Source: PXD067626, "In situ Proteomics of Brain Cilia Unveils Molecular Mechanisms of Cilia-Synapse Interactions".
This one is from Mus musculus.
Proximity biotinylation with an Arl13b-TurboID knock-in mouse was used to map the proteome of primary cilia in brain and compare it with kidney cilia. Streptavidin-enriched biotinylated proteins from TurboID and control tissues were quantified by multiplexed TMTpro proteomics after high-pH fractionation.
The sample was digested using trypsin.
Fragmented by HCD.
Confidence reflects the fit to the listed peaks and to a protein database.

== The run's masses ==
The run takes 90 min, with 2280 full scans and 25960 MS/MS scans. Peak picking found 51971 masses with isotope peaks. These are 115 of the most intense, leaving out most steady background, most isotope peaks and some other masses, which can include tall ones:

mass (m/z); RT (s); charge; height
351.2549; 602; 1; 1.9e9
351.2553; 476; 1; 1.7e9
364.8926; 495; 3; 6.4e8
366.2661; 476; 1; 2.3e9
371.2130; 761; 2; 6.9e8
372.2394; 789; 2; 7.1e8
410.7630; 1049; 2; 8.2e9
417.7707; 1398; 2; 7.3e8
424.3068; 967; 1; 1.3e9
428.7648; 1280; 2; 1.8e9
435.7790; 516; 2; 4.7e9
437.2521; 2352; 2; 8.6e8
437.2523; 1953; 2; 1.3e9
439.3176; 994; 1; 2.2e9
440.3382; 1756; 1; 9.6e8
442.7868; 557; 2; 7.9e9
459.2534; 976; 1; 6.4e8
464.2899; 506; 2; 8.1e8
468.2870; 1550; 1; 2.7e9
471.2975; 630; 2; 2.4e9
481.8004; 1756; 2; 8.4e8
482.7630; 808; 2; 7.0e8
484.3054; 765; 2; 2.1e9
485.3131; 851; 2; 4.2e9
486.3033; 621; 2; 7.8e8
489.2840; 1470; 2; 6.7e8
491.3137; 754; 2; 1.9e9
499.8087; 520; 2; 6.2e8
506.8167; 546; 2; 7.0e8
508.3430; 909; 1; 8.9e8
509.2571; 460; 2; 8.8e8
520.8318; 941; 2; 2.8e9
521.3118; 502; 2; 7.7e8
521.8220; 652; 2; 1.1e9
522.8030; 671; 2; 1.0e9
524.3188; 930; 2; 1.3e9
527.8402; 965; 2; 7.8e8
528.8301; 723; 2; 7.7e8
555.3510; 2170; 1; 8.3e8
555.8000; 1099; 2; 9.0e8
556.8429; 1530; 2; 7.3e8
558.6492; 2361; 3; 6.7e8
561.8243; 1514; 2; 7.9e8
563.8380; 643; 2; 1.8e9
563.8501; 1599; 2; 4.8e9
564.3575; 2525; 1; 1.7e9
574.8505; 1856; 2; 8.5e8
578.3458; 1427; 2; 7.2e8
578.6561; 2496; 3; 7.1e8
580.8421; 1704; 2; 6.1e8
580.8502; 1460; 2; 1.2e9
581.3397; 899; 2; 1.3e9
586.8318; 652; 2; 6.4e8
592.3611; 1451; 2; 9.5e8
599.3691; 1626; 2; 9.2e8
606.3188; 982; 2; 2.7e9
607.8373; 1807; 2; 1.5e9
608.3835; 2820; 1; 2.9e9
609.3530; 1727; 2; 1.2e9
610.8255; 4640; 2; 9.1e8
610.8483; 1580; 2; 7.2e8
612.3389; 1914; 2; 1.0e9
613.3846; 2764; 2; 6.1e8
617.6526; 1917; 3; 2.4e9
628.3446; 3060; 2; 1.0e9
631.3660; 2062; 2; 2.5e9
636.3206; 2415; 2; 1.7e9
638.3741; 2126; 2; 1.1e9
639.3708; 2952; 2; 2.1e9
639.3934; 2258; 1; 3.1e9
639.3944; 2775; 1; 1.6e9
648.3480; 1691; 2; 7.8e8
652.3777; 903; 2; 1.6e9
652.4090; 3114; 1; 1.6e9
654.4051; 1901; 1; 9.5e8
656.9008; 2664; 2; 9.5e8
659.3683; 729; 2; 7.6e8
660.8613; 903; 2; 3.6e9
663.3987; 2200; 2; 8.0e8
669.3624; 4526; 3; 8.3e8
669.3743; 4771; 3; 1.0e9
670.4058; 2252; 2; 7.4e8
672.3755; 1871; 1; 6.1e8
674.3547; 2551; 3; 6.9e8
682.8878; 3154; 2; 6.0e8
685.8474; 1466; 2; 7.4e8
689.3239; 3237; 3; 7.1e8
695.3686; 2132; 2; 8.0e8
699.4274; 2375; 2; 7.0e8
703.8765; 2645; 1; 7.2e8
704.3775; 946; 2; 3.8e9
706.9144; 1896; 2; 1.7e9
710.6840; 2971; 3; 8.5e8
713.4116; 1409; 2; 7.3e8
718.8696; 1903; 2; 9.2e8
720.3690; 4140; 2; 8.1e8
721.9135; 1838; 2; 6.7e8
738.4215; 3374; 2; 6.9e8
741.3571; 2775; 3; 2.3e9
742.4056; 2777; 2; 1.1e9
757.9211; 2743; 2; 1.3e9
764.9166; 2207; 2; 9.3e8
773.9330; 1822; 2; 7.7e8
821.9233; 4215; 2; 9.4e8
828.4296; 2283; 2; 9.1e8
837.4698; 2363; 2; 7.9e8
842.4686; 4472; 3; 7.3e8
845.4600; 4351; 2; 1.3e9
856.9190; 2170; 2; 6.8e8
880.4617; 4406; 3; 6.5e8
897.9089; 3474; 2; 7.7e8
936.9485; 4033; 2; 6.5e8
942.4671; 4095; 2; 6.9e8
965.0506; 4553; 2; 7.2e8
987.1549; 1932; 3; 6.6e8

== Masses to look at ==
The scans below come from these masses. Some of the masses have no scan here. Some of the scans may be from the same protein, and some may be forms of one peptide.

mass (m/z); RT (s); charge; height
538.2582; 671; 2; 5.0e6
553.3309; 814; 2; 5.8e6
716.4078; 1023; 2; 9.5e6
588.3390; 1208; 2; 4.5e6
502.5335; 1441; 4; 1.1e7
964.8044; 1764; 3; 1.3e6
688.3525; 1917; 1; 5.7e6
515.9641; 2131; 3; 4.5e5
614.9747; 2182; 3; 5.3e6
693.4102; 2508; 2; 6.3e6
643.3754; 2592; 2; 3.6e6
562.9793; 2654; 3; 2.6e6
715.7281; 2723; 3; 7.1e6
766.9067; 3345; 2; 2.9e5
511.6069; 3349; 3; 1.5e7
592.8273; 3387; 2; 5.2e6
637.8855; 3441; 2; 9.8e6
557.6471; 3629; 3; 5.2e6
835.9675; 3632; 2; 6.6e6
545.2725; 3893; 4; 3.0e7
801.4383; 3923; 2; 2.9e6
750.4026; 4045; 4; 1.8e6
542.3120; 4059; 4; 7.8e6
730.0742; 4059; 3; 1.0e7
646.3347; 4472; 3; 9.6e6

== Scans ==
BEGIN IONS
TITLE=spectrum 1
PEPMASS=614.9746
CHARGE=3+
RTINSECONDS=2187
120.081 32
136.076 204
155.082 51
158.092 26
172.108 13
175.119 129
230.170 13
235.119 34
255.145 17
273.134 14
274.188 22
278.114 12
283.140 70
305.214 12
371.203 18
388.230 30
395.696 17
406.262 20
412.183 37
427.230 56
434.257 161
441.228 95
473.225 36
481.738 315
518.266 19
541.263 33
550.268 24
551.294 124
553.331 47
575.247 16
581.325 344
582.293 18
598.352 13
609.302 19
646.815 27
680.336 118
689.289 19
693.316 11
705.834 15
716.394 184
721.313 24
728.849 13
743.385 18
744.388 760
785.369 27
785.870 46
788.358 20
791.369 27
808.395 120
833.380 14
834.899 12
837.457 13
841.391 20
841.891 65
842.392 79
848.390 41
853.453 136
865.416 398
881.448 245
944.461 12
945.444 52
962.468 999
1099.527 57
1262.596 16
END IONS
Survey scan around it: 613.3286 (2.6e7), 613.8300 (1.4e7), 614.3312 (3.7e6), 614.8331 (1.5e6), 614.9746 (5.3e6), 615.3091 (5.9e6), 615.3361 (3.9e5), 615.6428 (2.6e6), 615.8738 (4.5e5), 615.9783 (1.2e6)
Identified fragments:
ion	m/z
y1 +R	175.119
y2 +V	274.188
y3 +N	388.230
y4 +Y	551.294
y5 +E	680.336
y6 +Q	808.395
y7 +G	865.416
y8 +P	962.468
y8²⁺	481.738
y9 +H	1099.527
y9²⁺	550.268
y10 +Y	1262.596
b1 +[TMTpro]-E	434.257
b2 +F	581.325
b3 +Y	744.388
b4 +H	881.448
b4²⁺	441.228
b6²⁺ +PG	518.266
b7²⁺ +Q	582.293
b8²⁺ +E	646.815
b10²⁺ +YN	785.369
b11²⁺ +V	834.899
y1-NH3	158.092
y3-NH3	371.203
y6-NH3	791.369
y6-H2O²⁺	395.696
y7-NH3	848.390
y8-H2O	944.461
y8-NH3	945.444
y8-NH3²⁺	473.225
y9-H2O²⁺	541.263
a1	406.262
a2	553.331
a3	716.394
a4	853.453
p-NH3³⁺	609.302
int. PG	155.082
int. HP	235.119
int. YN	278.114
int. PGQ	283.140
int. PGQE	412.183
int. PGQEY	575.247
int. PGQEYN	689.289
F immonium	120.081
Y immonium	136.076
intact tag	305.214
b10²⁺ isotope	785.870
Rank 1: [TMTpro]-EFYHPGQEYNVR (prob. 99%)
Source protein: Casein kinase II subunit alpha (Csnk2a1, Q60737)

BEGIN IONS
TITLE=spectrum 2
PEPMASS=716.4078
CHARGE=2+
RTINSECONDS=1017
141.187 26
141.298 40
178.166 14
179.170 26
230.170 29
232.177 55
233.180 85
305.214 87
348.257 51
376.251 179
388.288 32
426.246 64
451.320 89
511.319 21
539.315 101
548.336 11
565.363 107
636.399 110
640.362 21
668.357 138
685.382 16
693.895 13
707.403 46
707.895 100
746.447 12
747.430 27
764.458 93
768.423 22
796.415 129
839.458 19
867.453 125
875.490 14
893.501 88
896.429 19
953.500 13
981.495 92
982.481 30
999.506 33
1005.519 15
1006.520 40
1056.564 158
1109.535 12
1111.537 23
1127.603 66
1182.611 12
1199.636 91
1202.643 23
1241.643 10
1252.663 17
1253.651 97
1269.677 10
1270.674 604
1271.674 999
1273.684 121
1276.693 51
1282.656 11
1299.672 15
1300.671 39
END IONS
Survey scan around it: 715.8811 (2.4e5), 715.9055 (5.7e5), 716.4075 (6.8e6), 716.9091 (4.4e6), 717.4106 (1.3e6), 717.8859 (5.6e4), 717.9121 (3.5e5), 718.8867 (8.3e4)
Identified fragments:
ion	m/z
y1 +K[TMTpro]	451.320
y2 +N	565.363
y3 +A	636.399
y4 +Q	764.458
y5 +E	893.501
y6 +Y	1056.564
b1 +[TMTpro]-A	376.251
b2 +Y	539.315
b3 +E	668.357
b4 +Q	796.415
b5 +A	867.453
b6 +N	981.495
y2-NH3	548.336
y4-H2O	746.447
y4-NH3	747.430
y5-H2O	875.490
a1	348.257
a2	511.319
a3	640.362
a4	768.423
a5	839.458
a6	953.500
p-H2O²⁺	707.403
p-NH3²⁺	707.895
intact tag	305.214
Rank 1: [TMTpro]-AYEQANK[TMTpro] (prob. 99%)
Source protein: Protein furry homolog (Fry, E9Q8I9)

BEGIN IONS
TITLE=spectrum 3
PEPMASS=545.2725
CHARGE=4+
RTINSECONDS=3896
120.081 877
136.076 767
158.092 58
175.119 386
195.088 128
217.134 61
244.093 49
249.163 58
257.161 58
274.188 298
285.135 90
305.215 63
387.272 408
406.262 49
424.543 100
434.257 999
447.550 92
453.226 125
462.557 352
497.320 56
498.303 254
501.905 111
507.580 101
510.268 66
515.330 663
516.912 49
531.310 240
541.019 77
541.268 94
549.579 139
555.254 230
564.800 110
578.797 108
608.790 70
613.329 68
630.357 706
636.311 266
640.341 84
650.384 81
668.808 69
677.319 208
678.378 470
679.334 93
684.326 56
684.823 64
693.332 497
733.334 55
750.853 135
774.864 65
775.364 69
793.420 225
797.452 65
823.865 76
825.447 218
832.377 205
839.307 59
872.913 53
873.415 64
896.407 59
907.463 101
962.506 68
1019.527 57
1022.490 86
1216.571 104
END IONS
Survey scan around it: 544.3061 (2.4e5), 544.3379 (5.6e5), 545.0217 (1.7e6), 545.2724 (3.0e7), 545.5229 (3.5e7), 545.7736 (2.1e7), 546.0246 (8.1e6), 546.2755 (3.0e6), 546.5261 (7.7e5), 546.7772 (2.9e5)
Identified fragments:
ion	m/z
y1 +R	175.119
y2 +V	274.188
y3 +L	387.272
y4 +Q	515.330
y5 +D	630.357
y6 +Y	793.420
y7 +N	907.463
y8 +D	1022.490
y10 +GH	1216.571
y10²⁺	608.790
y11²⁺ +H	677.319
y12²⁺ +F	750.853
y14²⁺ +PF	872.913
b1 +[TMTpro]-E	434.257
b2 +P	531.310
b3 +F	678.378
b4 +F	825.447
b5 +H	962.506
b6 +G	1019.527
b6²⁺	510.268
b7²⁺ +H	578.797
b8²⁺ +D	636.311
b8³⁺	424.543
b9²⁺ +N	693.332
b9³⁺	462.557
b10²⁺ +Y	774.864
b10³⁺	516.912
b11²⁺ +D	832.377
b11³⁺	555.254
b12²⁺ +Q	896.407
y1-NH3	158.092
y2-NH3	257.161
y4-H2O	497.320
y4-NH3	498.303
y5-NH3	613.329
y11-NH3²⁺	668.808
b9-H2O²⁺	684.326
b9-NH3²⁺	684.823
b11-NH3²⁺	823.865
a1	406.262
a3	650.384
a4	797.452
p-NH3⁴⁺	541.019
int. HG	195.088
int. DQ	244.093
int. FH	285.135
F immonium	120.081
Y immonium	136.076
intact tag	305.215
p-NH3⁴⁺ isotope	541.268
b10²⁺ isotope	775.364
y14²⁺ isotope	873.415
Rank 1: [TMTpro]-EPFFHGHDNYDQLVR (prob. 99%)
Source protein: Casein kinase II subunit alpha (Csnk2a1, Q60737)

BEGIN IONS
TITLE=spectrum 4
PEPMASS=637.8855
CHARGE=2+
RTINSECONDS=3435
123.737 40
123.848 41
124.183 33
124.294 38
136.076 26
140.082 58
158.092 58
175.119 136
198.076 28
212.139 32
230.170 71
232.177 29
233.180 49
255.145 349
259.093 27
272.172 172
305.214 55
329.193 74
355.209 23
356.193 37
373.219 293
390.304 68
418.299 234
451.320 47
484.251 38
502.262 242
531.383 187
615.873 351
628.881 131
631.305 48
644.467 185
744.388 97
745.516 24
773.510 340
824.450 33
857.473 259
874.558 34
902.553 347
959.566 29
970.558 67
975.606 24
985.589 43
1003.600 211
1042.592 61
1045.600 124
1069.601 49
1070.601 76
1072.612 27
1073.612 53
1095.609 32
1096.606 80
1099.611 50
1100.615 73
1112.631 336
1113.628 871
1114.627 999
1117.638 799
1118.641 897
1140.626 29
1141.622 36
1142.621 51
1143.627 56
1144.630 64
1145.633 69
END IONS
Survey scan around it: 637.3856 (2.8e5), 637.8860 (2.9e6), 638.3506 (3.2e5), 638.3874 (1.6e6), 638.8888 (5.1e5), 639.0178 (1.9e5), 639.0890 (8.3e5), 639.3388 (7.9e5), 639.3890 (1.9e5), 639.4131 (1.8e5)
Identified fragments:
ion	m/z
y1 +R	175.119
y2 +P	272.172
y3 +T	373.219
y4 +E	502.262
y5 +E	631.305
y6 +L	744.388
y7 +L	857.473
b1 +[TMTpro]-L	418.299
b2 +L	531.383
b3 +L	644.467
b4 +E	773.510
b5 +E	902.553
b6 +T	1003.600
y1-NH3	158.092
y2-NH3	255.145
y3-H2O	355.209
y3-NH3	356.193
y4-H2O	484.251
b6-H2O	985.589
a1	390.304
a4	745.516
a5	874.558
a6	975.606
p-H2O²⁺	628.881
intact tag	305.214
Rank 1: [TMTpro]-LLLEETPR (prob. 99%)
Source protein: Microtubule-associated protein (Map4, E9PZ43)

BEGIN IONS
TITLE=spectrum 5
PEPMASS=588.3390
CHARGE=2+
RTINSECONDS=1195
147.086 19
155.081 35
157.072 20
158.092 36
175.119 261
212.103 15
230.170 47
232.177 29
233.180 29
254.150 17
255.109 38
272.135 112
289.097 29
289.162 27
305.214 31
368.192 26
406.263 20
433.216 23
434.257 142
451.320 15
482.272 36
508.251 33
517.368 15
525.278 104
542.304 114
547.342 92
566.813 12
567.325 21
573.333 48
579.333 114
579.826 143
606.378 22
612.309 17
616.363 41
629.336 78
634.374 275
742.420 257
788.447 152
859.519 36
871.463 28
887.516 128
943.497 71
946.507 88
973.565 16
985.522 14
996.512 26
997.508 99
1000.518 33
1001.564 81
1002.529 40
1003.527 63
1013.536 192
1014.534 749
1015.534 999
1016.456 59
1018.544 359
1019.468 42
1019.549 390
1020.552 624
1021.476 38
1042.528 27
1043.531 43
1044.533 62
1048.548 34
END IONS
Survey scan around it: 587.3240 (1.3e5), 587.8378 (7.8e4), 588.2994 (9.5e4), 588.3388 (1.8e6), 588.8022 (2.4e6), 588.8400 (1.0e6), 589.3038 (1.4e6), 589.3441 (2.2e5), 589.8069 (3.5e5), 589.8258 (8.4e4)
Identified fragments:
ion	m/z
y1 +R	175.119
y2 +N	289.162
y5 +PGV	542.304
y6 +S	629.336
y7 +L	742.420
b1 +[TMTpro]-E	434.257
b2 +L	547.342
b3 +S	634.374
b5 +PG	788.447
b6 +V	887.516
b7 +N	1001.564
y1-NH3	158.092
y2-NH3	272.135
y5-NH3	525.278
y6-NH3	612.309
b3-H2O	616.363
a1	406.263
a3	606.378
a6	859.519
a7	973.565
p-H2O²⁺	579.333
p-NH3²⁺	579.826
int. PGV	254.150
int. PGVN	368.192
intact tag	305.214
Rank 1: [TMTpro]-ELSPGVNR (prob. 99%)
Source protein: Serrate RNA effector molecule homolog (Srrt, Q99MR6)

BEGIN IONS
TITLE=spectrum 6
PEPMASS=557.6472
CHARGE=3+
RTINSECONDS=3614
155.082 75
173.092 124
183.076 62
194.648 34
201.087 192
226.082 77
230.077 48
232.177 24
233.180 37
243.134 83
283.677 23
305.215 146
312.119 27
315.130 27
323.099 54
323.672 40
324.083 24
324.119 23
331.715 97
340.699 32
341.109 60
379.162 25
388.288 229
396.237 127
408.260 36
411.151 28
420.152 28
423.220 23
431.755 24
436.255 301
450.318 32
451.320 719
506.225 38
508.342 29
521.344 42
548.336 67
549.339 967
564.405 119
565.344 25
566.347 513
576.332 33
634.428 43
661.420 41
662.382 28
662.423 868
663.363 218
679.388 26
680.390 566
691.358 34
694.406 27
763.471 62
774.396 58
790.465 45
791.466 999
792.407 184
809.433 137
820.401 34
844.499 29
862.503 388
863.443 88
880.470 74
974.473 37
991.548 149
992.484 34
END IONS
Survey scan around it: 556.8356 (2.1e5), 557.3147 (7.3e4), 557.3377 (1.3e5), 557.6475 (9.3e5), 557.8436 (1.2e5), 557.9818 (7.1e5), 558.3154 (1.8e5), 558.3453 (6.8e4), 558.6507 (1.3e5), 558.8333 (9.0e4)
Identified fragments:
ion	m/z
y1 +K[TMTpro]	451.320
y2 +D	566.347
y2²⁺	283.677
y3 +N	680.390
y3²⁺	340.699
y4 +E	809.433
y5 +A	880.470
b1 +[TMTpro]-M	436.255
b2 +L	549.339
b3 +L	662.423
b4 +E	791.466
b5 +A	862.503
b6 +E	991.548
y2-H2O	548.336
y3-H2O	662.382
y3-NH3	663.363
y4-NH3	792.407
y5-NH3	863.443
y6-NH3	992.484
b5-H2O	844.499
a1	408.260
a2	521.344
a3	634.428
a4	763.471
int. EA-CO	173.092
int. EA-H2O	183.076
int. EA	201.087
int. ND	230.077
int. LE	243.134
int. AEN	315.130
intact tag	305.215
Rank 1: [TMTpro]-MLLEAENDK[TMTpro] (prob. 99%)
Source protein: Protein furry homolog (Fry, E9Q8I9)

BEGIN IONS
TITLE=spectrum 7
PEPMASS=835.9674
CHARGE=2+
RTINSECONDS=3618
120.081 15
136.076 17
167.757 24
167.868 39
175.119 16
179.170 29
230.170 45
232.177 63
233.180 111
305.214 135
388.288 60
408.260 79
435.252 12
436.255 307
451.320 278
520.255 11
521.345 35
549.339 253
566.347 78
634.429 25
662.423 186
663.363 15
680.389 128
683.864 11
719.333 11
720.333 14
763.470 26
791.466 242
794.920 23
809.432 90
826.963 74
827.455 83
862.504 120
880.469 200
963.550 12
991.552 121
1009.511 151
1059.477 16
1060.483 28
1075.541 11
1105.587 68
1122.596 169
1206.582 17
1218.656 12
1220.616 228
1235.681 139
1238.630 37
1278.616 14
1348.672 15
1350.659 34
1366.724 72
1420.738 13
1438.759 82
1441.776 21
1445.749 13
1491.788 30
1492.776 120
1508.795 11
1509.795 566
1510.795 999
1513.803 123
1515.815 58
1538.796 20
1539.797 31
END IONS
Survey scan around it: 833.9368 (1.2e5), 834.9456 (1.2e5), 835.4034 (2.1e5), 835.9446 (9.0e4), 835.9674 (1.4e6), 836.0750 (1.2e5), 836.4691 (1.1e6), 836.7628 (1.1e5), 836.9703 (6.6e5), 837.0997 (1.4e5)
The same neutral mass as scan 6, in a different charge state and at about the same time. Shared peaks include scan 6's b4, b5, b6, y1, y2, y3, y4 and y5.
Identified fragments:
ion	m/z
y1 +K[TMTpro]	451.320
y2 +D	566.347
y3 +N	680.389
y4 +E	809.432
y5 +A	880.469
y6 +E	1009.511
y7 +L	1122.596
y8 +L	1235.681
b1 +[TMTpro]-M	436.255
b2 +L	549.339
b3 +L	662.423
b4 +E	791.466
b5 +A	862.504
b6 +E	991.552
b7 +N	1105.587
b8 +D	1220.616
y3-NH3	663.363
y8-NH3	1218.656
a1	408.260
a2	521.345
a3	634.429
a4	763.470
a6	963.550
p-H2O²⁺	826.963
p-NH3²⁺	827.455
intact tag	305.214
Rank 1: [TMTpro]-MLLEAENDK[TMTpro] (prob. 99%)
Source protein: Protein furry homolog (Fry, E9Q8I9)

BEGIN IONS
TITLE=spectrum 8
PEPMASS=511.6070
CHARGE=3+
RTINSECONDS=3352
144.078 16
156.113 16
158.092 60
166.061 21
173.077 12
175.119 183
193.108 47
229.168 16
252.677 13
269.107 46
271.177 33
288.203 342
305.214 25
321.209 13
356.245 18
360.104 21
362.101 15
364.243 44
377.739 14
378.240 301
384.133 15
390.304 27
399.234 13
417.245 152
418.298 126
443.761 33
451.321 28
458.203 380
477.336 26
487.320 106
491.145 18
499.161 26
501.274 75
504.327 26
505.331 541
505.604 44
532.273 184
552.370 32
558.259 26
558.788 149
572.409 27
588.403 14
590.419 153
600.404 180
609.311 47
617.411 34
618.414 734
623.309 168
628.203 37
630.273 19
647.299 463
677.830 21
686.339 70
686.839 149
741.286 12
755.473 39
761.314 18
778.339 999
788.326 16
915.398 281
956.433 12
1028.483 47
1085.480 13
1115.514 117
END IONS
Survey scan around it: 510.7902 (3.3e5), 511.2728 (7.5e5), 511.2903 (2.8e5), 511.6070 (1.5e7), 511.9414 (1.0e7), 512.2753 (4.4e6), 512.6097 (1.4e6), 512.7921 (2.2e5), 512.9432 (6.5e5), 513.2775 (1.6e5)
Identified fragments:
ion	m/z
y1 +R	175.119
y2 +L	288.203
y3 +E	417.245
y4 +D	532.273
y5 +D	647.299
y6 +M	778.339
y7 +H	915.398
y7²⁺	458.203
y8 +I	1028.483
y9 +S	1115.514
y9²⁺	558.259
b1 +[TMTpro]-L	418.298
b2 +S	505.331
b3 +I	618.414
b4 +H	755.473
b4²⁺	378.240
b5²⁺ +M	443.761
b6²⁺ +D	501.274
b7²⁺ +D	558.788
b8²⁺ +E	623.309
y1-NH3	158.092
y2-NH3	271.177
y3-H2O	399.234
y5-NH3	630.273
y6-NH3	761.314
b2-H2O	487.320
b3-H2O	600.404
a1	390.304
a2	477.336
a3	590.419
p-H2O³⁺	505.604
int. HM	269.107
int. DDE	360.104
int. MDD	362.101
int. HMD	384.133
int. MDDE	491.145
int. HMDD	499.161
intact tag	305.214
Rank 1: [TMTpro]-LSIHMDDELR (prob. 99%)
Source protein: Protein furry homolog (Fry, E9Q8I9)

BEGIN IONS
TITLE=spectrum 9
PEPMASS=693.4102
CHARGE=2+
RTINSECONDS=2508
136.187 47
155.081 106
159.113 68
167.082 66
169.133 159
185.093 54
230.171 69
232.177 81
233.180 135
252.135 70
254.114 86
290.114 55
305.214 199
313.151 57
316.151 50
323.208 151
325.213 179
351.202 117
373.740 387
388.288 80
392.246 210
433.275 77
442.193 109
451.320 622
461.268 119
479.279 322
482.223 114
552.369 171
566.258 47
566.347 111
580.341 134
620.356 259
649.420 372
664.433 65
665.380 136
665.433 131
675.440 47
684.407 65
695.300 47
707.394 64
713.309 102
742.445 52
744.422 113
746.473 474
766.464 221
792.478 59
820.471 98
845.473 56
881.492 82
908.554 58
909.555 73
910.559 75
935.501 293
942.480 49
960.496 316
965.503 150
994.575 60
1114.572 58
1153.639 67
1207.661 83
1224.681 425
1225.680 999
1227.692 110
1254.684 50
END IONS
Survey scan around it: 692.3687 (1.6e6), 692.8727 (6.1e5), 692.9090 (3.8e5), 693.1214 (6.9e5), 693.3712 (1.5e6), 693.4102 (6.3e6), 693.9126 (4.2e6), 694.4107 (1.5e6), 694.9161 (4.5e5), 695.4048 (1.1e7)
Identified fragments:
ion	m/z
y1 +K[TMTpro]	451.320
y2 +D	566.347
y4 +SL	766.464
y5 +D	881.492
y6 +L	994.575
b1 +[TMTpro]-S	392.246
b3 +LD	620.356
b4 +S	707.394
b5 +L	820.471
b6 +D	935.501
a5	792.478
p-H2O²⁺	684.407
int. LDS	316.151
intact tag	305.214
Rank 1: [TMTpro]-SLDSLDK[TMTpro] (prob. 50%); or [TMTpro]-SLDSIDK[TMTpro] (prob. 35%)
These differ only by I and L, which have the same mass.
Source protein: Protein furry homolog (Fry, E9Q8I9)

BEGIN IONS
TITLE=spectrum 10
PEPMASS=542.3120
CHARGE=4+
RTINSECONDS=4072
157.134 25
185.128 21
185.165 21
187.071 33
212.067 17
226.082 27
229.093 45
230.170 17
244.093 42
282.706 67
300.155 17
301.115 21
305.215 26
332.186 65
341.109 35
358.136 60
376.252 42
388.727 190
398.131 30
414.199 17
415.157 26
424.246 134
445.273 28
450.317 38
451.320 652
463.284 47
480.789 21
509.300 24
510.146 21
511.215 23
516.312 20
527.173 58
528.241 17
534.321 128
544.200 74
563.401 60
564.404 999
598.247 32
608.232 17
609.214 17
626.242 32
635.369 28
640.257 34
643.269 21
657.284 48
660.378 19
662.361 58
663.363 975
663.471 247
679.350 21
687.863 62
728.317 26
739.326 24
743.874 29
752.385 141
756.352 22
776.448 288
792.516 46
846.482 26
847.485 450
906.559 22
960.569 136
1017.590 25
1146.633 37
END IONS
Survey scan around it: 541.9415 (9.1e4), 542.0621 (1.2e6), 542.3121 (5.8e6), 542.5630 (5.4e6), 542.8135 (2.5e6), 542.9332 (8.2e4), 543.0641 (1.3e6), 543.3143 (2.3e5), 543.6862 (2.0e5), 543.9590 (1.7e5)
Identified fragments:
ion	m/z
y1 +K[TMTpro]	451.320
y2 +L	564.404
y2²⁺	282.706
y3 +V	663.471
y4 +E	792.516
y5 +N	906.559
y9²⁺	660.378
b1 +[TMTpro]-A	376.252
b2 +S	463.284
b3 +A	534.321
b4 +E	663.363
b5 +L	776.448
b6 +A	847.485
b7 +L	960.569
b8 +G	1017.590
b9 +E	1146.633
b2-H2O	445.273
b3-H2O	516.312
a4	635.369
int. LA-CO	157.134
int. LA	185.128
int. GE	187.071
int. EN-H2O	226.082
int. NN	229.093
int. EN	244.093
int. LGE	300.155
int. GEN	301.115
int. ENN	358.136
int. LGEN	414.199
int. GENN	415.157
intact tag	305.215
Rank 1: [TMTpro]-ASAELALGENNEVLK[TMTpro] (prob. 99%)
Source protein: Aspartate aminotransferase, mitochondrial (Got2, P05202)

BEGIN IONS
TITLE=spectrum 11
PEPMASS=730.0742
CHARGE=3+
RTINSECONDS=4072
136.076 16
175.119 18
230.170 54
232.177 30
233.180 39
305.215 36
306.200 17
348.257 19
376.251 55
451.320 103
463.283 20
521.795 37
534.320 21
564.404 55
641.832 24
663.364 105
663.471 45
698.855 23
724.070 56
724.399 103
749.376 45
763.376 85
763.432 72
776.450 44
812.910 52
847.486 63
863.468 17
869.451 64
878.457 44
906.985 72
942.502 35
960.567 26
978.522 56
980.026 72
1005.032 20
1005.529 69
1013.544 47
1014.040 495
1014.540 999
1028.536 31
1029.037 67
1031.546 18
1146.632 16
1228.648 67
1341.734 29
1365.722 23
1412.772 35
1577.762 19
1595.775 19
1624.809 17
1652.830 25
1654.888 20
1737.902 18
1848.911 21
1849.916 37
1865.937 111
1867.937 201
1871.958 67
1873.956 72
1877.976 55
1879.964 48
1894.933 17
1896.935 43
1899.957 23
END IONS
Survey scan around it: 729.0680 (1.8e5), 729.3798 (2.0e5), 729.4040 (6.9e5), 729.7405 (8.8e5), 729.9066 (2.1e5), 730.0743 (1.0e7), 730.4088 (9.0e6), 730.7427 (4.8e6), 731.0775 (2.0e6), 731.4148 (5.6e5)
Identified fragments: no assignments
Rank 1: not identified

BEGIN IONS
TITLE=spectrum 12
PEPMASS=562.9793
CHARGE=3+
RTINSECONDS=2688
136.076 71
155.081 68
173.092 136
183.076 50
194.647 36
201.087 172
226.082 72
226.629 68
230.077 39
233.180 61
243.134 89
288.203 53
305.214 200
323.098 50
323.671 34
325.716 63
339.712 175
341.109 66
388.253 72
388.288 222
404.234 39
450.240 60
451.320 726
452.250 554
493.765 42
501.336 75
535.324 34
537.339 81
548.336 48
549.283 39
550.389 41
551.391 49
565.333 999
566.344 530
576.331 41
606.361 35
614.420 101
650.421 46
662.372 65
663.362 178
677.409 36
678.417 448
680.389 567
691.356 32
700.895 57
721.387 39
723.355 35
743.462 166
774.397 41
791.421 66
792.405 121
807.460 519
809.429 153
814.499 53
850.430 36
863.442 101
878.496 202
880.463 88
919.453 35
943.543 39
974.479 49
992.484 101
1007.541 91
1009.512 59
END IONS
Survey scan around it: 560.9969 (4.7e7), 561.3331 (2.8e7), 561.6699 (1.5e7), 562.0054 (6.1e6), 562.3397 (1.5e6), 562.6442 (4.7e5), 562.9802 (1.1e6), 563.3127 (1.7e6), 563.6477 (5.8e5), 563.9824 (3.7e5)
Relative to scan 7, this peptide measures about 16.00 Da heavier. Recurring here: that scan's y1, y2, y3, y4, y5 and y6. Moved by the same mass: that scan's b1 to 452.250, b2 to 565.333, b3 to 678.417, b4 to 807.460, b5 to 878.496.
Identified fragments:
ion	m/z
y1 +K[TMTpro]	451.320
y2 +D	566.344
y3 +N	680.389
y4 +E	809.429
y5 +A	880.463
y6 +E	1009.512
b1 +[TMTpro]-M[Oxidation]	452.250
b2 +L	565.333
b3 +L	678.417
b4 +E	807.460
b5 +A	878.496
b6 +E	1007.541
y2-H2O	548.336
y3-H2O	662.372
y3-NH3	663.362
y4-H2O	791.421
y4-NH3	792.405
y5-NH3	863.442
y6-NH3	992.484
b2-CH4SO	501.336
b3-CH4SO	614.420
b4-CH4SO	743.462
b5-CH4SO	814.499
b6-CH4SO	943.543
a2	537.339
a3	650.421
int. EA-CO	173.092
int. EA-H2O	183.076
int. EA	201.087
int. ND	230.077
int. LE	243.134
intact tag	305.214
Rank 1: [TMTpro]-M[Oxidation]LLEAENDK[TMTpro] (prob. 99%)
Source protein: Protein furry homolog (Fry, E9Q8I9)

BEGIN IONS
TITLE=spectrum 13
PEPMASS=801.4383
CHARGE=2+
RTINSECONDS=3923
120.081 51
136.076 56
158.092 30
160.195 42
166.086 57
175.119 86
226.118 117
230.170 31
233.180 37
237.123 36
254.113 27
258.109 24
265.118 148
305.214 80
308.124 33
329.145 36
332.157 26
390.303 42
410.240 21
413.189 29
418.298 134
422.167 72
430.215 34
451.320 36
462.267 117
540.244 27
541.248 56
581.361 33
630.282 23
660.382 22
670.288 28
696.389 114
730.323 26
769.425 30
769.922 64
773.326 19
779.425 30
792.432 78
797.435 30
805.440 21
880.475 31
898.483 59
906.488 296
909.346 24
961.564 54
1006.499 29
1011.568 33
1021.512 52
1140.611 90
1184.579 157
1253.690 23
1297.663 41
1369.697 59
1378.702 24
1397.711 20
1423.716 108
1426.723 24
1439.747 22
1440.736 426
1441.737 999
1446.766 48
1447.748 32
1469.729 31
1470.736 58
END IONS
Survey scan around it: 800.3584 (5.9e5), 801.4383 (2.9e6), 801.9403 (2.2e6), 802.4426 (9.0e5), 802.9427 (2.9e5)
Identified fragments:
ion	m/z
y1 +R	175.119
y4 +LSS	462.267
y7 +TLE	805.440
y8 +T	906.488
y9 +D	1021.512
y10 +Y	1184.579
b1 +[TMTpro]-L	418.298
b2 +Y	581.361
b3 +D	696.389
b4 +T	797.435
b5 +T	898.483
b6 +L	1011.568
b7 +E	1140.611
b8 +L	1253.690
y1-NH3	158.092
y3-NH3	332.157
b4-H2O	779.425
b5-H2O	880.475
a1	390.303
p-H2O²⁺	792.432
Y immonium	136.076
intact tag	305.214
Rank 1: [TMTpro]-LYDTTLELSSR (prob. 99%)
Source protein: Protein furry homolog (Fry, E9Q8I9)

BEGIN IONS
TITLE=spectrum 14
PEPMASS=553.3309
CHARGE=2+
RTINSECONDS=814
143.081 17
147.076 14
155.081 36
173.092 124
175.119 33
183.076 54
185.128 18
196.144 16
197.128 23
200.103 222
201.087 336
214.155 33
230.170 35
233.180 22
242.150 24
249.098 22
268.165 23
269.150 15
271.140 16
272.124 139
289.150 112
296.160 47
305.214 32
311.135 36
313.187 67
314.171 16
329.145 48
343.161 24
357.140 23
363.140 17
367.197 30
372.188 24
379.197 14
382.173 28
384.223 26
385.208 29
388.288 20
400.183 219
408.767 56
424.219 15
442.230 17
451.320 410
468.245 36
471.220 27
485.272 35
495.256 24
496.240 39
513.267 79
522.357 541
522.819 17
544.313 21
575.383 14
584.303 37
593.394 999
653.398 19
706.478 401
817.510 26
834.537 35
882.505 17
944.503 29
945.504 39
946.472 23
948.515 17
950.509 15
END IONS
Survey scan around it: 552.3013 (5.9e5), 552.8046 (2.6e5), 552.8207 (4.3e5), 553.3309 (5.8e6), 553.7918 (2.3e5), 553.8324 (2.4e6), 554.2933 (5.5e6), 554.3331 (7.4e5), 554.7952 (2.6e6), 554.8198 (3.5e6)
Identified fragments:
ion	m/z
y1 +K[TMTpro]	451.320
y2 +A	522.357
y3 +A	593.394
y4 +I	706.478
y5 +Q	834.537
b2 +AE	201.087
b3 +A	272.124
b4 +Q	400.183
b5 +I	513.267
b6 +A	584.303
y3-H2O	575.383
y5-NH3	817.510
b2-H2O	183.076
b4-H2O	382.173
b5-H2O	495.256
b5-NH3	496.240
a2	173.092
a4	372.188
a5	485.272
int. AA	143.081
int. IA	185.128
int. AQ	200.103
int. QI-CO	214.155
int. QI	242.150
int. EAQ-H2O	311.135
int. AQI	313.187
int. EAQ	329.145
int. AQIA	384.223
int. EAQI	442.230
intact tag	305.214
Rank 1: AEAQIAAK[TMTpro] (prob. 99%)
Source protein: Aspartate aminotransferase, mitochondrial (Got2, P05202)

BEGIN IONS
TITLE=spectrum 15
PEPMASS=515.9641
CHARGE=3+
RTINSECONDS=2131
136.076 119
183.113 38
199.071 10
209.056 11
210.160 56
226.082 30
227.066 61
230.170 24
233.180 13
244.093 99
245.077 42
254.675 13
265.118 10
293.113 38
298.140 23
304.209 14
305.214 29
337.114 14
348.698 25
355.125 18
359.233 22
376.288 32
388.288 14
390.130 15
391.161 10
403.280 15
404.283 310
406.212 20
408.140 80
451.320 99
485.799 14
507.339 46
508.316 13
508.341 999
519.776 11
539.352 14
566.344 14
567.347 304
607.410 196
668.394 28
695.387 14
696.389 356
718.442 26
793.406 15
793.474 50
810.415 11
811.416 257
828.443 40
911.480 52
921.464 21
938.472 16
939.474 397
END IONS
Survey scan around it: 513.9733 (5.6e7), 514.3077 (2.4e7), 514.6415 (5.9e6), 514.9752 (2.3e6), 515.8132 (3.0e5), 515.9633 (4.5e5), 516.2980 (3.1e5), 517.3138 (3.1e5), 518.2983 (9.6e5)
Identified fragments:
ion	m/z
y1 +K[TMTpro]	451.320
y2 +G	508.341
y2²⁺	254.675
y3 +V	607.410
y3²⁺	304.209
b1 +[TMTpro]-V	404.283
b2 +Y	567.347
b3 +E	696.389
b4 +D	811.416
b5 +Q	939.474
y4-NH3	718.442
b4-H2O	793.406
b5-H2O	921.464
a1	376.288
a2	539.352
a3	668.394
a5	911.480
int. ED-H2O	227.066
int. DQ	244.093
int. ED	245.077
int. YE-CO	265.118
int. YE	293.113
int. YED-H2O	390.130
int. YED	408.140
Y immonium	136.076
intact tag	305.214
Rank 1: [TMTpro]-VYEDQVGK[TMTpro] (prob. 99%)
Source protein: ER membrane protein complex subunit 1 (Emc1, Q8C7X2)

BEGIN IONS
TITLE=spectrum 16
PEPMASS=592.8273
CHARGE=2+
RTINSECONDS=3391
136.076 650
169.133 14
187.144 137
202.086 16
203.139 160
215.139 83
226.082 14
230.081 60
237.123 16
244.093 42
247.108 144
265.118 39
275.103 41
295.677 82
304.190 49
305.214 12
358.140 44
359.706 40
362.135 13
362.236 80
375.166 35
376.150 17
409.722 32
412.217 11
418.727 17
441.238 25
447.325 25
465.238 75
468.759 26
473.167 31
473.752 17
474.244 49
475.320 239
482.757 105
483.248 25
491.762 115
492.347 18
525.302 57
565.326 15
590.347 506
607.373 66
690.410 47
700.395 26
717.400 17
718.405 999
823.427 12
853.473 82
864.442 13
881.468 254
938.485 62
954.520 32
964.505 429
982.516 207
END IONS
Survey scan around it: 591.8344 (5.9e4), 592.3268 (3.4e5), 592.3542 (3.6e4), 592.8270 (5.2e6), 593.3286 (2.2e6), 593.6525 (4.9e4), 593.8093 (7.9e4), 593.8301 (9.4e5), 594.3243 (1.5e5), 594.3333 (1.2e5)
Identified fragments:
ion	m/z
y2 +LA	203.139
y3 +T	304.190
y7	823.427
b1 +[TMTpro]-G	362.236
b2 +L	475.320
b3 +D	590.347
b4 +Q	718.405
b5 +Y	881.468
b6 +T	982.516
b4-H2O	700.395
b5-NH3	864.442
b6-H2O	964.505
a2	447.325
a4	690.410
a5	853.473
a6	954.520
int. TL-CO	187.144
int. TL	215.139
int. YT-CO	237.123
int. DQ	244.093
int. YT-H2O	247.108
int. YT	265.118
Y immonium	136.076
intact tag	305.214
Rank 1: [TMTpro]-GLDQYTLA (prob. 99%)
Source protein: Protein furry homolog (Fry, E9Q8I9)

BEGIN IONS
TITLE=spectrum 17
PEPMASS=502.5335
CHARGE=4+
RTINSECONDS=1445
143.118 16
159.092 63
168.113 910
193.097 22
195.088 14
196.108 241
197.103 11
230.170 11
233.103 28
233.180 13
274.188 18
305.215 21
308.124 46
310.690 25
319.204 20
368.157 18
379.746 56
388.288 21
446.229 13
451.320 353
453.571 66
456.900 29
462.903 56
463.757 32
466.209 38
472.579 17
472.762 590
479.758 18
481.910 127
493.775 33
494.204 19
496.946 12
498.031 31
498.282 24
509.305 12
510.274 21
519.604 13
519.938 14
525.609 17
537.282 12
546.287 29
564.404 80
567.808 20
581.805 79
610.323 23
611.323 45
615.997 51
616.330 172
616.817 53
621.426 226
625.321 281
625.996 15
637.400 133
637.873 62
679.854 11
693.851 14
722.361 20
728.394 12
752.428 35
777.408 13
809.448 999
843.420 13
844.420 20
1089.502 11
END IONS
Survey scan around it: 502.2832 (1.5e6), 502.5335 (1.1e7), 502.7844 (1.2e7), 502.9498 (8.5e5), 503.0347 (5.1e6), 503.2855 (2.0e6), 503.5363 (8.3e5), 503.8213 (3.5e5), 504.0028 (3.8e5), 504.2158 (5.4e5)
Identified fragments:
ion	m/z
y1 +K[TMTpro]	451.320
y2 +L	564.404
y3 +G	621.426
y4²⁺ +H	379.746
y7²⁺ +TAS	509.305
b5²⁺	446.229
b7²⁺ +VT	546.287
b8²⁺ +A	581.805
b9²⁺ +S	625.321
b10²⁺ +H	693.851
b10³⁺	462.903
b11²⁺ +G	722.361
b11³⁺	481.910
b12³⁺ +L	519.604
b7-H2O²⁺	537.282
p-H2O⁴⁺	498.031
p-NH3⁴⁺	498.282
intact tag	305.215
b12³⁺ isotope	519.938
Rank 1: [TMTpro]-DREGEVTASHGLK[TMTpro] (prob. 99%)
Source protein: Protein furry homolog (Fry, E9Q8I9)

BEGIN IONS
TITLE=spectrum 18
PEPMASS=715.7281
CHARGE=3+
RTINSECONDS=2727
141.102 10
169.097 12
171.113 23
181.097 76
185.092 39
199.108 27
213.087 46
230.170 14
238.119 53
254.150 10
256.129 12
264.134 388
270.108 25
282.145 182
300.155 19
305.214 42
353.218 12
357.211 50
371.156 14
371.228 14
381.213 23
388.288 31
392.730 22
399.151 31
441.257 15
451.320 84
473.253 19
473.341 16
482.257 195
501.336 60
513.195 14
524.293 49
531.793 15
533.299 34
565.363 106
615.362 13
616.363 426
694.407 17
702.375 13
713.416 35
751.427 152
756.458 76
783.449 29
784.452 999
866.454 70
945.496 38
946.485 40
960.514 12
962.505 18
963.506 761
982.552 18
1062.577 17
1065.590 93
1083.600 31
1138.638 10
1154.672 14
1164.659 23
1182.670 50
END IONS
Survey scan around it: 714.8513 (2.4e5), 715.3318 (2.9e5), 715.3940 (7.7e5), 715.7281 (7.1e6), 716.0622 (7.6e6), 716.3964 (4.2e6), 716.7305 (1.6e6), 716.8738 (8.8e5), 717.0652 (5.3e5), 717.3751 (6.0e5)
Identified fragments:
ion	m/z
y1 +K[TMTpro]	451.320
y2 +N	565.363
y3 +E	694.407
y4 +G	751.427
y5 +D	866.454
y6 +P	963.506
y6²⁺	482.257
y7 +V	1062.577
y7²⁺	531.793
b2 +[TMTpro]-PV	501.336
b3 +D	616.363
b4 +P	713.416
b5 +A	784.452
b7 +PT	982.552
b8 +T	1083.600
b9 +V	1182.670
y6-H2O	945.496
y6-NH3	946.485
y6-H2O²⁺	473.253
b8-H2O	1065.590
b9-H2O	1164.659
a2	473.341
a5	756.458
a9	1154.672
int. PA-CO	141.102
int. PA	169.097
int. PT-CO	171.113
int. PT-H2O	181.097
int. DP-CO	185.092
int. PT	199.108
int. DP	213.087
int. PDG	270.108
int. PTT-H2O	282.145
int. PTT	300.155
int. PDGE	399.151
int. PDGEN	513.195
intact tag	305.214
Rank 1: [TMTpro]-PVDPAPTTVPDGENK[TMTpro] (prob. 99%)
Source protein: Thioredoxin-related transmembrane protein 2 (Tmx2, Q9D710)

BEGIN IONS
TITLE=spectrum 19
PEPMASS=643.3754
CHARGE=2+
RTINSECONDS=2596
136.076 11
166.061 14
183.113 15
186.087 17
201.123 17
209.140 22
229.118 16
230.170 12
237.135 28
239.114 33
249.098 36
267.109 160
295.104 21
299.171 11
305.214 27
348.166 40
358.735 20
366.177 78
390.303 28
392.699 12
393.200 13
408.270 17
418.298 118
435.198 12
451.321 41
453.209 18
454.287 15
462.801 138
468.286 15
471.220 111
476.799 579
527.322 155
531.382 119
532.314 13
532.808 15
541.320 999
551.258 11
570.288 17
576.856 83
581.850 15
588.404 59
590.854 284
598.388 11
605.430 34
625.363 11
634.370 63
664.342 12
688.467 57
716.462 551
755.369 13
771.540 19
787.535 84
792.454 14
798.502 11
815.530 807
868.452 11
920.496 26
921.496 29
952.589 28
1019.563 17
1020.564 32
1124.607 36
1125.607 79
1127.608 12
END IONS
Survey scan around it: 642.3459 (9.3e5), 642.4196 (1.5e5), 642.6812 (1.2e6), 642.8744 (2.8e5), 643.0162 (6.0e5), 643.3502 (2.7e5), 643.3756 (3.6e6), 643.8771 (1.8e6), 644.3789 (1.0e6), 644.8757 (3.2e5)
Identified fragments:
ion	m/z
y4	471.220
y5 +V	570.288
y7 +GQ	755.369
y8 +I	868.452
b1 +[TMTpro]-L	418.298
b2 +I	531.382
b3 +G	588.404
b4 +Q	716.462
b5 +V	815.530
b6 +H	952.589
b6²⁺	476.799
b7²⁺ +E	541.320
b8²⁺ +V	590.854
y4-H2O	453.209
b5-NH3	798.502
b6-NH3²⁺	468.286
b7-H2O²⁺	532.314
b7-NH3²⁺	532.808
b8-H2O²⁺	581.850
a1	390.303
a4	688.467
a5	787.535
p-H2O²⁺	634.370
int. GQ	186.087
int. EV-CO	201.123
int. VH-CO	209.140
int. EV	229.118
int. VH	237.135
int. HE-CO	239.114
int. HE-H2O	249.098
int. HE	267.109
int. IGQ	299.171
int. VHE-H2O	348.166
int. VHE	366.177
intact tag	305.214
Rank 1: [TMTpro]-LIGQVHEVS (prob. 99%)
Source protein: Protein furry homolog (Fry, E9Q8I9)

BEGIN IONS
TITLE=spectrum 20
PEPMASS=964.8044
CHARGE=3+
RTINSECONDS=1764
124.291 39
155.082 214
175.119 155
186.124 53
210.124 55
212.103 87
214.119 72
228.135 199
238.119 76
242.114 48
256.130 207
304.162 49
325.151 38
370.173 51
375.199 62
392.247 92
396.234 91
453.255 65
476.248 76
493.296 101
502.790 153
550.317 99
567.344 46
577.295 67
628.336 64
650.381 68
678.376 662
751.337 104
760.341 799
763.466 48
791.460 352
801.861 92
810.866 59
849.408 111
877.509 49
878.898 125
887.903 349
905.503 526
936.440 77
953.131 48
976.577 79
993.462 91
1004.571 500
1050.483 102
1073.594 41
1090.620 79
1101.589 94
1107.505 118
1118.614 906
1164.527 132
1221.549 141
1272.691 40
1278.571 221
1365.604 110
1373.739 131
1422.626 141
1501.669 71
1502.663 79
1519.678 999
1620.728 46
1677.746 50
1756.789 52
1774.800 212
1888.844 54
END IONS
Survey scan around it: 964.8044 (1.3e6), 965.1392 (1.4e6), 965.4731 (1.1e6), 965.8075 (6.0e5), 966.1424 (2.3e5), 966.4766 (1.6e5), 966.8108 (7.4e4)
Identified fragments:
ion	m/z
y1 +R	175.119
y2 +E	304.162
y3 +A	375.199
y4 +T	476.248
y5 +T	577.295
y8 +GNT	849.408
y9 +S	936.440
y10 +G	993.462
y11 +G	1050.483
y12 +G	1107.505
y13 +G	1164.527
y14 +G	1221.549
y15 +G	1278.571
y16 +S	1365.604
y17 +G	1422.626
y18 +P	1519.678
y18²⁺	760.341
y19 +T	1620.728
y19²⁺	810.866
y20 +G	1677.746
y21 +P	1774.800
y21²⁺	887.903
y22 +N	1888.844
b1 +[TMTpro]-S	392.247
b2 +T	493.296
b3 +G	550.317
b4 +Q	678.376
b5 +L	791.460
b6 +N	905.503
b7 +V	1004.571
b8 +N	1118.614
b10 +PG	1272.691
b11 +T	1373.739
y18-H2O	1501.669
y18-NH3	1502.663
y18-H2O²⁺	751.337
y19-H2O²⁺	801.861
y21-H2O	1756.789
y21-H2O²⁺	878.898
b8-NH3	1101.589
a4	650.381
a5	763.466
a6	877.509
a7	976.577
a8	1090.620
int. PG	155.082
int. NV-CO	186.124
int. NP	212.103
int. NV	214.119
int. LN	228.135
int. PGT-H2O	238.119
int. PGS	242.114
int. PGT	256.130
int. NPGT	370.173
Rank 1: [TMTpro]-STGQLNVNPGTPGSGGGGGGSGNTTTAER (prob. 99%)
Source protein: Protein furry homolog (Fry, E9Q8I9)

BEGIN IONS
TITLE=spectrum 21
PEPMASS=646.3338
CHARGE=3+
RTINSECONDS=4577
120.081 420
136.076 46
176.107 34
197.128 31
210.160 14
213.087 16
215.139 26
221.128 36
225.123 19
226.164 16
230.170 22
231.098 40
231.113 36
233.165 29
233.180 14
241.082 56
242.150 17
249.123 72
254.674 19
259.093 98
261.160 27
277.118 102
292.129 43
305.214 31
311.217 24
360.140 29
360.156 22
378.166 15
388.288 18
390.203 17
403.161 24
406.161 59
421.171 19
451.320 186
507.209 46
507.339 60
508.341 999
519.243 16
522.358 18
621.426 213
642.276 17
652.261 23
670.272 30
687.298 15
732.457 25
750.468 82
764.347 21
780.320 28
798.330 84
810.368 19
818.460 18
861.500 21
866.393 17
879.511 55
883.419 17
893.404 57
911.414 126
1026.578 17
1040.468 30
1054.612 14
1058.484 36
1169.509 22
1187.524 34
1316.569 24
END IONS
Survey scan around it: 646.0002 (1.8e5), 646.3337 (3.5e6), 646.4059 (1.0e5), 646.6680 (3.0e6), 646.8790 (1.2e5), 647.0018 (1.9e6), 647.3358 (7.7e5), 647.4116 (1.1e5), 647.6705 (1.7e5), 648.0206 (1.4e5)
Identified fragments:
ion	m/z
y1 +K[TMTpro]	451.320
y1²⁺	226.164
y2 +G	508.341
y2²⁺	254.674
y3 +L	621.426
y3²⁺	311.217
y4 +E	750.468
y5 +E	879.511
y6 +F	1026.578
b2 +FT	249.123
b3 +E	378.166
b4 +E	507.209
b5 +Y	670.272
b6 +Q	798.330
b7 +L	911.414
b8 +F	1058.484
b9 +E	1187.524
b10 +E	1316.569
y4-H2O	732.457
y5-H2O	861.500
b2-H2O	231.113
b3-H2O	360.156
b5-H2O	652.261
b6-H2O	780.320
b7-H2O	893.404
b8-H2O	1040.468
b9-H2O	1169.509
a2	221.128
a5	642.276
a7	883.419
int. TE-H2O	213.087
int. TE	231.098
int. LF-CO	233.165
int. EE-H2O	241.082
int. QL	242.150
int. EE	259.093
int. LF	261.160
int. FE	277.118
int. YQ	292.129
int. TEE	360.140
int. LFE	390.203
int. EYQ-H2O	403.161
int. FEE	406.161
int. EYQ	421.171
int. LFEE	519.243
F immonium	120.081
Y immonium	136.076
intact tag	305.214
Rank 1: FTEEYQLFEELGK[TMTpro] (prob. 99%)
Source protein: Calcium/calmodulin-dependent protein kinase type II subunit alpha (Camk2a, P11798)

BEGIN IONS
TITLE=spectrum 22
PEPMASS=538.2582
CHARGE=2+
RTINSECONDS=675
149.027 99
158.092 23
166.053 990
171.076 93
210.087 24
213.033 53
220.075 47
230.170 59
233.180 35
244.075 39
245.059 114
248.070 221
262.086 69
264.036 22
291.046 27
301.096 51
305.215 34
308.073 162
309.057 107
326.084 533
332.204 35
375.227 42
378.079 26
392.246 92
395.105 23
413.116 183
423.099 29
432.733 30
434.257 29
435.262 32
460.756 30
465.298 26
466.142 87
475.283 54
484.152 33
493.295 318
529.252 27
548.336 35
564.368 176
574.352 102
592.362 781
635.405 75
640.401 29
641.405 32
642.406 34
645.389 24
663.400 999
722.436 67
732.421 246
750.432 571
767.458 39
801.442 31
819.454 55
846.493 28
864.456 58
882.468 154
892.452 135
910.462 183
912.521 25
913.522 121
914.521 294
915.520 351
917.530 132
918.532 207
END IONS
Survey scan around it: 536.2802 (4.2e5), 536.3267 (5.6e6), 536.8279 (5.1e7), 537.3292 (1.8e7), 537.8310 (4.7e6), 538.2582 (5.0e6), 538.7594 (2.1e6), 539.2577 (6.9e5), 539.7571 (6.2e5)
Identified fragments:
ion	m/z
y1 +M[Oxidation]	166.053
y2 +C[Carbamidomethyl]	326.084
y3 +S	413.116
y4 +A	484.152
b1 +[TMTpro]-S	392.246
b2 +T	493.295
b3 +V	592.362
b4 +A	663.400
b5 +S	750.432
b6 +C[Carbamidomethyl]	910.462
y2-CH4SO	262.086
y2-H2O	308.073
y3-H2O	395.105
y4-H2O	466.142
b2-H2O	475.283
b3-H2O	574.352
b4-H2O	645.389
b5-H2O	732.421
b6-H2O	892.452
a2	465.298
a3	564.368
a4	635.405
a5	722.436
a6	882.468
p-H2O²⁺	529.252
int. SC[Carbamidomethyl]-CO	220.075
int. SC[Carbamidomethyl]	248.070
intact tag	305.215
Rank 1: [TMTpro]-STVASC[Carbamidomethyl]M[Oxidation] (prob. 99%)
Source protein: Calcium/calmodulin-dependent protein kinase type II subunit alpha (Camk2a, P11798)

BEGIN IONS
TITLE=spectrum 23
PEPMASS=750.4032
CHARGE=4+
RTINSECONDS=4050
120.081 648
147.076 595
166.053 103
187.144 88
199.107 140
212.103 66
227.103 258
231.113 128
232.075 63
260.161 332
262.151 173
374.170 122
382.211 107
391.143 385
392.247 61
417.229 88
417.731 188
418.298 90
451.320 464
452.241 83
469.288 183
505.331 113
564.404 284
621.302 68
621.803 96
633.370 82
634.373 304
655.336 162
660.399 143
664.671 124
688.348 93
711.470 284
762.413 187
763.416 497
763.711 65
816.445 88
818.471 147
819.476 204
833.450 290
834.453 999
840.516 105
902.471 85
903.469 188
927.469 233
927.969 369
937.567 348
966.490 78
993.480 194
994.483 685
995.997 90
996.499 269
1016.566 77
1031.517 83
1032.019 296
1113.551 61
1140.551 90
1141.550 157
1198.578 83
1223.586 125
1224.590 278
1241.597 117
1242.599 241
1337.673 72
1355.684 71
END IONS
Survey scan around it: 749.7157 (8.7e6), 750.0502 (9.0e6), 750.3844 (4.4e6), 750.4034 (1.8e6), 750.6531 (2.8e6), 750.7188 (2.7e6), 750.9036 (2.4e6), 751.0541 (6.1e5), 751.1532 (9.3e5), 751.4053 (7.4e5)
Identified fragments:
ion	m/z
y1 +K[TMTpro]	451.320
y2 +I	564.404
y3 +F	711.470
y4 +E	840.516
y5 +P	937.567
y5²⁺	469.288
y16²⁺	1113.551
b1 +[TMTpro]-L	418.298
b3 +NQ	660.399
b6 +LEN	1016.566
b13²⁺	927.469
b14²⁺ +H	995.997
b15²⁺ +A	1031.517
int. PEF	374.170
F immonium	120.081
b13²⁺ isotope	927.969
Rank 1: [TMTpro]-LNQLENPPQRDEDHAPEFIK[TMTpro] (prob. 99%)
Source protein: Actin-associated protein FAM107A (Fam107a, Q78TU8)

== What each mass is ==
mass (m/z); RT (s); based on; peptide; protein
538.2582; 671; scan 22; [TMTpro]-STVASC[Carbamidomethyl]M[Oxidation]; Camk2a
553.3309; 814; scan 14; AEAQIAAK[TMTpro]; Got2
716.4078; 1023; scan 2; [TMTpro]-AYEQANK[TMTpro]; Fry
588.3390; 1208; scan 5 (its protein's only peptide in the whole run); [TMTpro]-ELSPGVNR; Srrt (rests on one peptide)
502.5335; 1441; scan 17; [TMTpro]-DREGEVTASHGLK[TMTpro]; Fry
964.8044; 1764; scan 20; [TMTpro]-STGQLNVNPGTPGSGGGGGGSGNTTTAER; Fry
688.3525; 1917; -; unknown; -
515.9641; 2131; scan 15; [TMTpro]-VYEDQVGK[TMTpro]; Emc1
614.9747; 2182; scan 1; [TMTpro]-EFYHPGQEYNVR; Csnk2a1
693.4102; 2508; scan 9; [TMTpro]-SLDSLDK[TMTpro] (I or L uncertain); Fry
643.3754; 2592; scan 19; [TMTpro]-LIGQVHEVS; Fry
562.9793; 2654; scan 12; [TMTpro]-M[Oxidation]LLEAENDK[TMTpro]; Fry
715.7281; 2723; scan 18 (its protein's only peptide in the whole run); [TMTpro]-PVDPAPTTVPDGENK[TMTpro]; Tmx2 (rests on one peptide)
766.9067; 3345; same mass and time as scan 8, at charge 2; [TMTpro]-LSIHMDDELR; Fry
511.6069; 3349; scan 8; [TMTpro]-LSIHMDDELR; Fry
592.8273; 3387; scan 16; [TMTpro]-GLDQYTLA; Fry
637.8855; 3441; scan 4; [TMTpro]-LLLEETPR; Map4
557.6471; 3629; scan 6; [TMTpro]-MLLEAENDK[TMTpro]; Fry
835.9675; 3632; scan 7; [TMTpro]-MLLEAENDK[TMTpro]; Fry
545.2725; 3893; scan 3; [TMTpro]-EPFFHGHDNYDQLVR; Csnk2a1
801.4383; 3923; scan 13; [TMTpro]-LYDTTLELSSR; Fry
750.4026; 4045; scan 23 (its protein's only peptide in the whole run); [TMTpro]-LNQLENPPQRDEDHAPEFIK[TMTpro]; Fam107a (rests on one peptide)
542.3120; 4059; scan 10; [TMTpro]-ASAELALGENNEVLK[TMTpro]; Got2
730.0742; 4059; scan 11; unknown; -
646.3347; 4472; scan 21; FTEEYQLFEELGK[TMTpro]; Camk2a

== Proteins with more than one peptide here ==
- Scans 1 and 3: 2 peptides of Casein kinase II subunit alpha (Csnk2a1, Q60737). These scans cover residues 180-191 and 230-244 of its 391 residues.
- Scans 2, 6, 7, 8, 9, 12, 13, 16, 17, 19 and 20: 9 peptides of Protein furry homolog (Fry, E9Q8I9). These scans cover residues 344-354, 632-641, 706-712, 1074-1082, 1390-1402, 1955-1983, 2495-2501, 2648-2655 and 2855-2863 of its 3020 residues.
- Scans 10 and 14: 2 peptides of Aspartate aminotransferase, mitochondrial (Got2, P05202). These scans cover residues 83-90 and 108-122 of its 430 residues.
- Scans 21 and 22: 2 peptides of Calcium/calmodulin-dependent protein kinase type II subunit alpha (Camk2a, P11798). These scans cover residues 9-21 and 275-281 of its 478 residues.